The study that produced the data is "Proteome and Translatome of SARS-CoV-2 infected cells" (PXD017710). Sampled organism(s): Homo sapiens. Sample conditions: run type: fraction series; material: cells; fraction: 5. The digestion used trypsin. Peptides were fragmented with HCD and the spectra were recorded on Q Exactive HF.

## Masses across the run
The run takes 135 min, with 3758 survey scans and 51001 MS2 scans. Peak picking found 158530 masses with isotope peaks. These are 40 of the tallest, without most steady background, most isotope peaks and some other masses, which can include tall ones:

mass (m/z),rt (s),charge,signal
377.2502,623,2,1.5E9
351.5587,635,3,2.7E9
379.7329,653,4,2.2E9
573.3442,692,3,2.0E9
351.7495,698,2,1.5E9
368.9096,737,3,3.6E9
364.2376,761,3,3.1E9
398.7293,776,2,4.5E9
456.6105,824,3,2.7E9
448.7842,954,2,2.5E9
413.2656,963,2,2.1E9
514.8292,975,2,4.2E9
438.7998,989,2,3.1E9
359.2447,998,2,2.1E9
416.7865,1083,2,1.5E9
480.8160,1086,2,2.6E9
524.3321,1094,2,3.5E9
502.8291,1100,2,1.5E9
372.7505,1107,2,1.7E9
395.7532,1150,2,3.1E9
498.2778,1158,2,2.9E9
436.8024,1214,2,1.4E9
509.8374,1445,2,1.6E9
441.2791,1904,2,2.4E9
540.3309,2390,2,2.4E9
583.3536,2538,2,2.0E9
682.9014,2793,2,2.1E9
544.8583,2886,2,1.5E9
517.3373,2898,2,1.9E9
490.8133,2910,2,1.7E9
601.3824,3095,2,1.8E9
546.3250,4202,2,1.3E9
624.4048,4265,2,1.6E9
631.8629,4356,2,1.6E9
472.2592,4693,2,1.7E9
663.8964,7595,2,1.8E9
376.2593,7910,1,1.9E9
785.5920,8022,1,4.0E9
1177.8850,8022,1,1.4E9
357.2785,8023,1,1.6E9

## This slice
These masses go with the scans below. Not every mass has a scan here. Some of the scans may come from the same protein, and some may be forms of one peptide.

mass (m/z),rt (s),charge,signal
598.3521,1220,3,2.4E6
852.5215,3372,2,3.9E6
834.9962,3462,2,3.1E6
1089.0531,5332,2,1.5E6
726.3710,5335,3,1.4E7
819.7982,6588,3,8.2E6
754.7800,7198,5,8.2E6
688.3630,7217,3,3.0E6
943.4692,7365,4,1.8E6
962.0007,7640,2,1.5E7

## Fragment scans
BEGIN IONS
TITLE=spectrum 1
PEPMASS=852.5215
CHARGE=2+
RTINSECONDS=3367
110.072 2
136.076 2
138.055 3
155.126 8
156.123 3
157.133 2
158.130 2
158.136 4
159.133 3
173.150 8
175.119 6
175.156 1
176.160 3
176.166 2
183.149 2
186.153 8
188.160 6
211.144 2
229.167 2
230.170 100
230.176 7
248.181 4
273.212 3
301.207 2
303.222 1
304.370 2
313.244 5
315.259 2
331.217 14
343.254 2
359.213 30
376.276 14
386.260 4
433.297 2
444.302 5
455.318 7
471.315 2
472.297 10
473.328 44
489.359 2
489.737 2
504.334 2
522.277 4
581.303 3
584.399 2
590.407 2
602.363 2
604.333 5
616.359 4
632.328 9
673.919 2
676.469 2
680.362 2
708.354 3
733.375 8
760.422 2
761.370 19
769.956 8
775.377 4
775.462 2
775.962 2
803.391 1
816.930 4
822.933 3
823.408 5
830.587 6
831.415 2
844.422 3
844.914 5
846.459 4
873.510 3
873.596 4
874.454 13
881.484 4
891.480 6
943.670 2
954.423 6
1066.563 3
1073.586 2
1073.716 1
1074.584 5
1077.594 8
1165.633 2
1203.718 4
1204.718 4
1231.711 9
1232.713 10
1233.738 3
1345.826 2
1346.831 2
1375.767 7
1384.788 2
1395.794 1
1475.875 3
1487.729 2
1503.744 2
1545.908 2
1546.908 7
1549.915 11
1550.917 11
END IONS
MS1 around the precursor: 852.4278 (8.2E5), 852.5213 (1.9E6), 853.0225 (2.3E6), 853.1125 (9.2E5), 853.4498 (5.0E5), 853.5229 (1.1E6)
Top hit: (tmt)-ELC(cam)ELK(tmt)PK(tmt)
Confidence: 0.99
Could also be: none close
Source protein: Cysteine and histidine-rich domain-containing protein 1 (CHORDC1, Q9UHD1)
Assigned peaks: whole tag = 230.170; y2 = 473.328; b1 = 359.213; b4 = 761.370; a1 = 331.217; y1 = 376.276; b5 = 874.454; b2 = 472.297; b6 iso1 = 1232.713; b6 = 1231.711; b3 = 632.328; a4 = 733.375; y2-H2O = 455.318; y3 = 830.587; a3 = 604.333; a2 = 444.302; a6 iso1 = 1204.718; a5 = 846.459; a6 = 1203.718; b6 2+ = 616.359; y4 = 943.670; y7 iso1 = 1346.831; y7 = 1345.826; C(cam)ELK(tmt) internal = 760.422

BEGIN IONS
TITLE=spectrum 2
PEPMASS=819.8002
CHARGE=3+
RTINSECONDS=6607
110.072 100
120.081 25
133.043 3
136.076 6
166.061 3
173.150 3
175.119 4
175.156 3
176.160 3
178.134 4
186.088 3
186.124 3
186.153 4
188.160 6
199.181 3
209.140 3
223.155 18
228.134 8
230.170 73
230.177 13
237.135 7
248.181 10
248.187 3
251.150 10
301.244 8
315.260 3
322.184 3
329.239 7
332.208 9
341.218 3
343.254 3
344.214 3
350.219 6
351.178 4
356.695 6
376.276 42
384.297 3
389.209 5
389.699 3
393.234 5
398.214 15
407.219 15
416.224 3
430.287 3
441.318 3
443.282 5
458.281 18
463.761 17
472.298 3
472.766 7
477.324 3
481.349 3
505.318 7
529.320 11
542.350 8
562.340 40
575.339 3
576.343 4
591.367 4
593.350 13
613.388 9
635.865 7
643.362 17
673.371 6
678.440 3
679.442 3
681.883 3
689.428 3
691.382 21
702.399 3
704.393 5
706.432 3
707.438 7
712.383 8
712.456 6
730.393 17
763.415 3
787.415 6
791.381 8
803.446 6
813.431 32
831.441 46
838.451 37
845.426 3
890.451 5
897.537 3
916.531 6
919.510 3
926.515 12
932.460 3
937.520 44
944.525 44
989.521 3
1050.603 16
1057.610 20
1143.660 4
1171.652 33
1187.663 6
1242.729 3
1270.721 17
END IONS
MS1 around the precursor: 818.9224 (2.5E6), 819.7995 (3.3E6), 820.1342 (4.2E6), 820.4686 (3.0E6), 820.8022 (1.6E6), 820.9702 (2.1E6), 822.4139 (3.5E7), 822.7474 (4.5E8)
Top hit: (tmt)-VEANSTLLNVHIVFEGEK(tmt)
Confidence: 0.99
Could also be: none close
Source protein: Cysteine and histidine-rich domain-containing protein 1 (CHORDC1, Q9UHD1)
Assigned peaks: immonium H = 110.072; whole tag = 230.170; b6 = 831.441; b7 = 944.525; y6 = 937.520; y1 = 376.276; y3 = 562.340; y5 = 838.451; b9 = 1171.652; b6-H2O = 813.431; immonium F = 120.081; y4 = 691.382; b8 = 1057.610; HI-CO internal = 223.155; b2 = 458.281; b4 = 643.362; b5 = 730.393; b10 = 1270.721; y7 = 1050.603; b7-H2O = 926.515; b3 = 529.320; HI internal = 251.150; b5-H2O = 712.383; LN internal = 228.134; a1 = 301.244; b1 = 329.239; VH internal = 237.135; y2 = 505.318; y4-H2O = 673.371; a6 = 803.446; VHI internal = 350.219; y8 = 1187.663; a7 = 916.531; b11 2+ = 704.393; NVH internal = 351.178; a9 = 1143.660; VH-CO internal = 209.140; a5 = 702.399; y6-H2O = 919.510; a2 = 430.287; AN internal = 186.088; a10 = 1242.729; LLN internal = 341.218

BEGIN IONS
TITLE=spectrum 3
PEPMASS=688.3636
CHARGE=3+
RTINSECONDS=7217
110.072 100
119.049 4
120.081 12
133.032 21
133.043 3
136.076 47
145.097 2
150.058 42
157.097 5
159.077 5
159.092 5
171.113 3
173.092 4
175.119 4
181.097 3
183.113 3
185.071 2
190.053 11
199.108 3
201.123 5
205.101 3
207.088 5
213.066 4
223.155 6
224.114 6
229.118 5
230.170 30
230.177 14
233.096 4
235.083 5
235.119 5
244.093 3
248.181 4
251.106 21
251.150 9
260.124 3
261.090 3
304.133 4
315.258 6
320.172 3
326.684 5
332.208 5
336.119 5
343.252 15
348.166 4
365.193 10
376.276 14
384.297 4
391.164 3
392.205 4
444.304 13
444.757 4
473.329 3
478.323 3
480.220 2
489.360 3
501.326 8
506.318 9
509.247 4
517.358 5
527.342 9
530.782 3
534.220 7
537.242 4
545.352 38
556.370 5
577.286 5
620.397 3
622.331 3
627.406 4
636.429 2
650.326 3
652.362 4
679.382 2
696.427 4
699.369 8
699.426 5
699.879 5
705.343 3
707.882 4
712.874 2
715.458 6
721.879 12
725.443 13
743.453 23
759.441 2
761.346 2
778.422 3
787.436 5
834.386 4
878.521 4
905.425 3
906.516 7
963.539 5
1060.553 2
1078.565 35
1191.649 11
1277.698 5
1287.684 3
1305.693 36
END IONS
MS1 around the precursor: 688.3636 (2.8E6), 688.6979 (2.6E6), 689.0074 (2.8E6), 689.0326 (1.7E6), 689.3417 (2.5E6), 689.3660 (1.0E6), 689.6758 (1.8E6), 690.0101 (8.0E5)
Top hit: (tmt)-LTTPTYGDLNHLVSATM
Confidence: 0.99
Could also be: none close
Source protein: Tubulin beta-4B chain (TUBB4B, P68371) (or a close relative)
Assigned peaks: immonium H = 110.072; immonium Y = 136.076; y1 = 150.058; b3 = 545.352; b10 = 1305.693; b8 = 1078.565; whole tag = 230.170; b5 = 743.453; y2 = 251.106; b1 = 343.252; b5-H2O = 725.443; b2 = 444.304; b11 2+ = 721.879; b9 = 1191.649; LNH internal = 365.193; b3-H2O = 527.342; HL internal = 251.150; PTYGD internal = 534.220; b6 = 906.516; HL-CO internal = 223.155; a1 = 315.258; a5 = 715.458; DL-CO internal = 201.123; a10 = 1277.698; a3 = 517.358; SA internal = 159.077; YGD internal = 336.119; DL internal = 229.118; b7 = 963.539; AT internal = 173.092; y2-H2O = 233.096; a6 = 878.521; y3-H2O = 304.133; TP-H2O internal = 181.097; TP-CO internal = 171.113; b10-H2O = 1287.684; b12 2+ = 778.422; TP internal = 199.108; y4-H2O = 391.164; SAT internal = 260.124; b11-H2O 2+ = 712.874; b8-H2O = 1060.553; AT-CO internal = 145.097; DLNH internal = 480.220

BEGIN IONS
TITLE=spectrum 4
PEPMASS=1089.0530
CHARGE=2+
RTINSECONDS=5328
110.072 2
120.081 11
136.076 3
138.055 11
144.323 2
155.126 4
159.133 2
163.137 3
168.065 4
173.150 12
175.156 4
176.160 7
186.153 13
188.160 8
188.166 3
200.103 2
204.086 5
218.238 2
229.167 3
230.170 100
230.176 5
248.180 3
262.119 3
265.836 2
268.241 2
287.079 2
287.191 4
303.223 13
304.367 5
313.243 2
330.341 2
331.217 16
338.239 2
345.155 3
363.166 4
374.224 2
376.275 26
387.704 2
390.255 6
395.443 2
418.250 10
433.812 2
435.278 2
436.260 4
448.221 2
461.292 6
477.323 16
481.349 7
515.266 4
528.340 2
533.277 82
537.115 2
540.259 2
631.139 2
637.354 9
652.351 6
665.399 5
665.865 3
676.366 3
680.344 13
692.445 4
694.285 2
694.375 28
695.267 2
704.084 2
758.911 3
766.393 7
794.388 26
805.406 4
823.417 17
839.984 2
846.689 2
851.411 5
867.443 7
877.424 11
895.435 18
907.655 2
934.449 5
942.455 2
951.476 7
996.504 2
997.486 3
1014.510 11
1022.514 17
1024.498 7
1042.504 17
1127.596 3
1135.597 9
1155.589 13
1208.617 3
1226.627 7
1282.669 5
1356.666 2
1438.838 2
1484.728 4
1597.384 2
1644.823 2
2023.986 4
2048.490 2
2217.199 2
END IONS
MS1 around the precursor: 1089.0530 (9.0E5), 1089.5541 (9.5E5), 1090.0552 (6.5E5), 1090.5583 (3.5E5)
Top hit: (tmt)-TSDFNTFLAQEGC(cam)TK(tmt)
Confidence: 0.99
Could also be: none close
Source protein: Cysteine and histidine-rich domain-containing protein 1 (CHORDC1, Q9UHD1)
Assigned peaks: whole tag = 230.170; b3 = 533.277; y4 = 694.375; b5 = 794.388; y1 = 376.275; b6 = 895.435; y5 = 823.417; b7 = 1042.504; y7 = 1022.514; b1 = 331.217; y2 = 477.323; a1 = 303.223; b4 = 680.344; b8 = 1155.589; immonium F = 120.081; a7 = 1014.510; b6-H2O = 877.424; b2 = 418.250; y8 = 1135.597; y3 = 637.354; a5 = 766.393; y6 = 951.476; b9 = 1226.627; b7-H2O = 1024.498; a6 = 867.443; a2 = 390.255; a4 = 652.351; y9 = 1282.669; y6-NH3 = 934.449; FNT internal = 363.166; b3-H2O = 515.266; y5-H2O = 805.406; FN internal = 262.119; a8 = 1127.596; b9-H2O = 1208.617; FNT-H2O internal = 345.155; y4-H2O = 676.366; y12 = 1644.823; AQ internal = 200.103

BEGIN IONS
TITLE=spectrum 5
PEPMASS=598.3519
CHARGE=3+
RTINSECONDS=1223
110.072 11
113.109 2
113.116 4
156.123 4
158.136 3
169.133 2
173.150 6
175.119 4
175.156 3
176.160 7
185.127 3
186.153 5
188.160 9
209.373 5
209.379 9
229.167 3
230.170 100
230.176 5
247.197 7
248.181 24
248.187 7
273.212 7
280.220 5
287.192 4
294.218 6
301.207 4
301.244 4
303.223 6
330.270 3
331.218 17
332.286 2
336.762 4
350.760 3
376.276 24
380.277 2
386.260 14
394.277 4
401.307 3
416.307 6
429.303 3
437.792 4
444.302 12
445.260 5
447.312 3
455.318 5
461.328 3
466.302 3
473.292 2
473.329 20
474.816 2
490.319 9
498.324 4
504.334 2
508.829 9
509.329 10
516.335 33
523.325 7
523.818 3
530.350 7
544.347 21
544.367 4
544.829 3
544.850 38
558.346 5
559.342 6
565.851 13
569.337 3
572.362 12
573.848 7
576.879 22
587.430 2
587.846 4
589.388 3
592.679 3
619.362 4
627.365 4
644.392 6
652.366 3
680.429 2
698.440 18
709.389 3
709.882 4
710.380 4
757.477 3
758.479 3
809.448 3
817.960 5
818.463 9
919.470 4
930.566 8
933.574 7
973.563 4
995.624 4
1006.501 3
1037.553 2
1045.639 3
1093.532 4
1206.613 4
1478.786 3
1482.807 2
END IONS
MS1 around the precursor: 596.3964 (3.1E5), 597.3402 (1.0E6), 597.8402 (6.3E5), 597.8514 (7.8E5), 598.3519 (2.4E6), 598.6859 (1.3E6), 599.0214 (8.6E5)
Top hit: (tmt)-K(tmt)LSSGNEENK(tmt)
Confidence: 0.90
Could also be: none close
Source protein: Cysteine and histidine-rich domain-containing protein 1 (CHORDC1, Q9UHD1)
Assigned peaks: whole tag = 230.170; y1 = 376.276; y2 = 490.319; b6 2+ = 523.325; b1 2+ = 294.218; y3 = 619.362; b3 2+ = 394.277; b4 2+ = 437.792; b7 2+ = 587.846; y9 = 1206.613; y8 = 1093.532; y6 = 919.470; b5 2+ = 466.302; b8 2+ = 652.366; precursor-NH3 3+ = 592.679; b6 = 1045.639; b9 2+ = 709.389; y7 = 1006.501; b2 2+ = 350.760; b1 = 587.430; y2-NH3 = 473.292

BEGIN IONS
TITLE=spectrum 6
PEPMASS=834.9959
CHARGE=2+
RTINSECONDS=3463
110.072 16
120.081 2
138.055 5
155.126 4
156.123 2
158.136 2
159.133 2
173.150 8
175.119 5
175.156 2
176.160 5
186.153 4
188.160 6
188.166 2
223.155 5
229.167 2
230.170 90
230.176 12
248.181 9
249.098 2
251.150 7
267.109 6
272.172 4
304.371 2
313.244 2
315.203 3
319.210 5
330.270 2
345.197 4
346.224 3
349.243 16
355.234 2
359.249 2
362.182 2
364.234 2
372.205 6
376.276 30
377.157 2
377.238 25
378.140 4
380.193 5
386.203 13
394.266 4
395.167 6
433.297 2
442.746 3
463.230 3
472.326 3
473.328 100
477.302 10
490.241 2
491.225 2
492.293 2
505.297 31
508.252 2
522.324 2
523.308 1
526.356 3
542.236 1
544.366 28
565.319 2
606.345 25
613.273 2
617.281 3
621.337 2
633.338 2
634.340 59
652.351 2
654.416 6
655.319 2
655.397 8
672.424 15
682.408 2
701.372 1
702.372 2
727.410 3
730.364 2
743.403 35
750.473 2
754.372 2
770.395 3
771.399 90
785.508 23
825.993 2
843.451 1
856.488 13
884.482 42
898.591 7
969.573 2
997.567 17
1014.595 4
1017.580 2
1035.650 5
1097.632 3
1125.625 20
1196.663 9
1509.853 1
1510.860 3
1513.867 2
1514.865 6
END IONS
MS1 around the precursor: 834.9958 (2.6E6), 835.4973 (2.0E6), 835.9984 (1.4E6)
Top hit: (tmt)-FQEHIIQAPK(tmt)
Confidence: 0.99
Could also be: none close
Source protein: Cysteine and histidine-rich domain-containing protein 1 (CHORDC1, Q9UHD1)
Assigned peaks: y2 = 473.328; whole tag = 230.170; b4 = 771.399; b3 = 634.340; b5 = 884.482; a4 = 743.403; b2 = 505.297; y1 = 376.276; y3 = 544.366; a3 = 606.345; b1 = 377.238; y5 = 785.508; b7 = 1125.625; b6 = 997.567; immonium H = 110.072; a1 = 349.243; y4 = 672.424; a5 = 856.488; a2 = 477.302; b8 = 1196.663; y4-NH3 = 655.397; HI internal = 251.150; y6 = 898.591; QEH internal = 395.167; y4-H2O = 654.416; EH internal = 267.109; HI-CO internal = 223.155; EHI internal = 380.193; y7 = 1035.650; y3-H2O = 526.356; b5 2+ = 442.746; a7 = 1097.632; EH-H2O internal = 249.098; HIIQ internal = 492.293; HII internal = 364.234; a6 = 969.573; QEHI internal = 508.252; IIQ internal = 355.234; b4-NH3 = 754.372; immonium F = 120.081; QEH-H2O internal = 377.157; EHI-H2O internal = 362.182; y1-NH3 = 359.249; precursor-H2O 2+ = 825.993

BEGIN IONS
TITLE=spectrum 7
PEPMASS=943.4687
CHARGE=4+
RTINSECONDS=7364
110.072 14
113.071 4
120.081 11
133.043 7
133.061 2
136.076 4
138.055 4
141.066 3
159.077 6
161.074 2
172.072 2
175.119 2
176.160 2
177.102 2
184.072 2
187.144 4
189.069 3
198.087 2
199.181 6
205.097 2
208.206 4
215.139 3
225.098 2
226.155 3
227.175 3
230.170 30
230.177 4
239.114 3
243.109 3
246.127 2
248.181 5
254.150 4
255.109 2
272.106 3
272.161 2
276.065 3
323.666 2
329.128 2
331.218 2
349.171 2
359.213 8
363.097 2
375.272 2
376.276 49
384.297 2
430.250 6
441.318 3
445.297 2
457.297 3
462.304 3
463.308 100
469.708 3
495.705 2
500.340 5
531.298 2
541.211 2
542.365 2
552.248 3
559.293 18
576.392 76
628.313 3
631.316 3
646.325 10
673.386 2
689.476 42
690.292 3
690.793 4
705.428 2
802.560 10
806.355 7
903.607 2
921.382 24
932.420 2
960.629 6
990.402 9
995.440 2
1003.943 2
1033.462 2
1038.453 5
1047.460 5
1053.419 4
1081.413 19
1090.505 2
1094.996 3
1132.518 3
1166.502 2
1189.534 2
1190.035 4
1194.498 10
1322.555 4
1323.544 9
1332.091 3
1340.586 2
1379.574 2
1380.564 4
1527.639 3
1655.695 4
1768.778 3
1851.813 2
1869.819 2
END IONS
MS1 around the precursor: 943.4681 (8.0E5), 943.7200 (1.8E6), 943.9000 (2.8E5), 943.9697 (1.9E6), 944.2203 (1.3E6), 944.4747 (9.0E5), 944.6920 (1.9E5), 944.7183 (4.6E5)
Top hit: (tmt)-EAESC(cam)DC(cam)LQ(deam)GFQLTHSLGGGTGSGMGTLLISK(tmt)
Confidence: 0.55
Could also be: (tmt)-EAESC(cam)DC(cam)LQGFQ(deam)LTHSLGGGTGSGMGTLLISK(tmt) - 0.40
The doubt is over which residue is modified.
Source protein: Tubulin beta-4B chain (TUBB4B, P68371) (or a close relative)
Assigned peaks (top candidate): y2 = 463.308; y3 = 576.392; y1 = 376.276; y4 = 689.476; whole tag = 230.170; b6 = 921.382; b7 = 1081.413; b3 = 559.293; immonium H = 110.072; immonium F = 120.081; b4 = 646.325; b8 = 1194.498; y5 = 802.560; b9 = 1323.544; b1 = 359.213; b5 = 806.355; immonium C(cam) = 133.043; LL-CO internal = 199.181; y7 = 960.629; b2 = 430.250; GT internal = 159.077; b16 2+ = 1047.460; b16-H2O 2+ = 1038.453; b10 = 1380.564; a7 = 1053.419; GTL-H2O internal = 254.150; b12 = 1655.695; b20 2+ iso1 = 1190.035; LT-CO internal = 187.144; b17-H2O 2+ = 1094.996; b13 = 1768.778; TH internal = 239.114; LL internal = 227.175; LT internal = 215.139; GM internal = 189.069; C(cam)D internal = 276.065; b18 2+ = 1132.518; GT-H2O internal = 141.066; b11 = 1527.639; b24-NH3 2+ = 1332.091; b4-H2O = 628.313; GF-CO internal = 177.102; a3 = 531.298; HS internal = 225.098; a1 = 331.218; b15 2+ = 1003.943; GGG internal = 172.072; GTL internal = 272.161; b20 2+ = 1189.534; b14 = 1869.819; b14-H2O = 1851.813; a8 = 1166.502; GM-CO internal = 161.074; b24 2+ = 1340.586; y6 = 903.607; GF internal = 205.097; y2-H2O = 445.297; SC(cam)D internal = 363.097

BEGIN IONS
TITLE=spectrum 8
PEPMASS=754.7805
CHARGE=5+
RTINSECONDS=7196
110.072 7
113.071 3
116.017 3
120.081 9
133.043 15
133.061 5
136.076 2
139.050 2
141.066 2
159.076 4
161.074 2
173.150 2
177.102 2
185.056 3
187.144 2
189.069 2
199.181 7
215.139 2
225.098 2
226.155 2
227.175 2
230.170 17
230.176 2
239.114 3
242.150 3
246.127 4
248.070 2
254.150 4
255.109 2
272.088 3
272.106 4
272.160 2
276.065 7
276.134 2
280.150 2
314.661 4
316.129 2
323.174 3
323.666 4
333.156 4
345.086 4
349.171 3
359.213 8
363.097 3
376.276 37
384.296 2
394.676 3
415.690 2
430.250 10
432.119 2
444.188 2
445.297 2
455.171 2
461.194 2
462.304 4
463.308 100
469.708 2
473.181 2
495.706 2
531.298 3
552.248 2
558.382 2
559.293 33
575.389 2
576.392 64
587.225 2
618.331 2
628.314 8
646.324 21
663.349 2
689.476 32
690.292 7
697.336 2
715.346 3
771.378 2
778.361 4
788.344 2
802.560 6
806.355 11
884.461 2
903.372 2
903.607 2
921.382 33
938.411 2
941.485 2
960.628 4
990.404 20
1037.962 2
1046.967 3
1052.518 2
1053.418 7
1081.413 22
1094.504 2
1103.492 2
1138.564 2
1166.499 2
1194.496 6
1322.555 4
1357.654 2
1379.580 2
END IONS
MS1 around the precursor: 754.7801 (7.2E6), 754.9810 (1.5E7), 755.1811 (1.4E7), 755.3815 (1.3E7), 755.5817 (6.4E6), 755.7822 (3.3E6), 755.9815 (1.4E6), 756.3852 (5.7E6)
Top hit: (tmt)-EAESC(cam)DC(cam)LQGFQLTHSLGGGTGSGMGTLLISK(tmt)
Confidence: 0.75
Could also be: (tmt)-EAESC(cam)DC(cam)LQGFQLTHSLGGGTGSGMGTLLLSK(tmt) - 0.20
The sequence fits with Ile and with Leu.
Source protein: Tubulin beta-4B chain (TUBB4B, P68371) (or a close relative)
Assigned peaks (top candidate): y2 = 463.308; y3 = 576.392; y1 = 376.276; b3 = 559.293; b6 = 921.382; y4 = 689.476; b7 = 1081.413; b4 = 646.324; whole tag = 230.170; immonium C(cam) = 133.043; b5 = 806.355; b2 = 430.250; immonium F = 120.081; b1 = 359.213; b4-H2O = 628.314; C(cam)D internal = 276.065; LL-CO internal = 199.181; immonium H = 110.072; a7 = 1053.418; b8 = 1194.496; y5 = 802.560; GT internal = 159.076; QGF internal = 333.156; a5 = 778.361; SC(cam)D-H2O internal = 345.086; b9 = 1322.555; y7 = 960.628; GTL-H2O internal = 254.150; b16 2+ = 1046.967; LQ internal = 242.150; SC(cam)D internal = 363.097; TH internal = 239.114; a3 = 531.298; LL internal = 227.175; a8 = 1166.499; b16-H2O 2+ = 1037.962; LT-CO internal = 187.144; GM internal = 189.069; HS internal = 225.098; b5-H2O = 788.344; b6-H2O = 903.372; SC(cam) internal = 248.070; b17-H2O 2+ = 1094.504; LT internal = 215.139; y3-H2O = 558.382; y2-H2O = 445.297; GT-H2O internal = 141.066; GM-CO internal = 161.074; GTL internal = 272.160; FQ internal = 276.134; y6 = 903.607; a4 = 618.331; b10 = 1379.580

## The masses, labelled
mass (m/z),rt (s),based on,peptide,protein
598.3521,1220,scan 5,(tmt)-K(tmt)LSSGNEENK(tmt),CHORDC1
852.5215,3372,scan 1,(tmt)-ELC(cam)ELK(tmt)PK(tmt),CHORDC1
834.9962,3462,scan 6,(tmt)-FQEHIIQAPK(tmt),CHORDC1
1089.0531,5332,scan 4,(tmt)-TSDFNTFLAQEGC(cam)TK(tmt),CHORDC1
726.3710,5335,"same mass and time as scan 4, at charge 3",(tmt)-TSDFNTFLAQEGC(cam)TK(tmt),CHORDC1
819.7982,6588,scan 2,(tmt)-VEANSTLLNVHIVFEGEK(tmt),CHORDC1
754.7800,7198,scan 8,(tmt)-EAESC(cam)DC(cam)LQGFQLTHSLGGGTGSGMGTLLISK(tmt) (I or L uncertain),TUBB4B (or a close relative)
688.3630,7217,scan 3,(tmt)-LTTPTYGDLNHLVSATM,TUBB4B (or a close relative)
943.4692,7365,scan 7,(tmt)-EAESC(cam)DC(cam)LQ(deam)GFQLTHSLGGGTGSGMGTLLISK(tmt) (site uncertain),TUBB4B (or a close relative)
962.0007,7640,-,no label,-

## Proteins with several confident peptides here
- Scans 1, 2, 4, 5 and 6: 5 peptides of Cysteine and histidine-rich domain-containing protein 1 (CHORDC1, Q9UHD1). These scans cover residues 84-101, 134-143, 199-213 and 257-274 of its 332 residues.
- Scans 3, 7 and 8: 2 peptides of Tubulin beta-4B chain (TUBB4B, P68371). These scans cover residues 123-154 and 217-233 of its 445 residues. Each could also come from a close relative.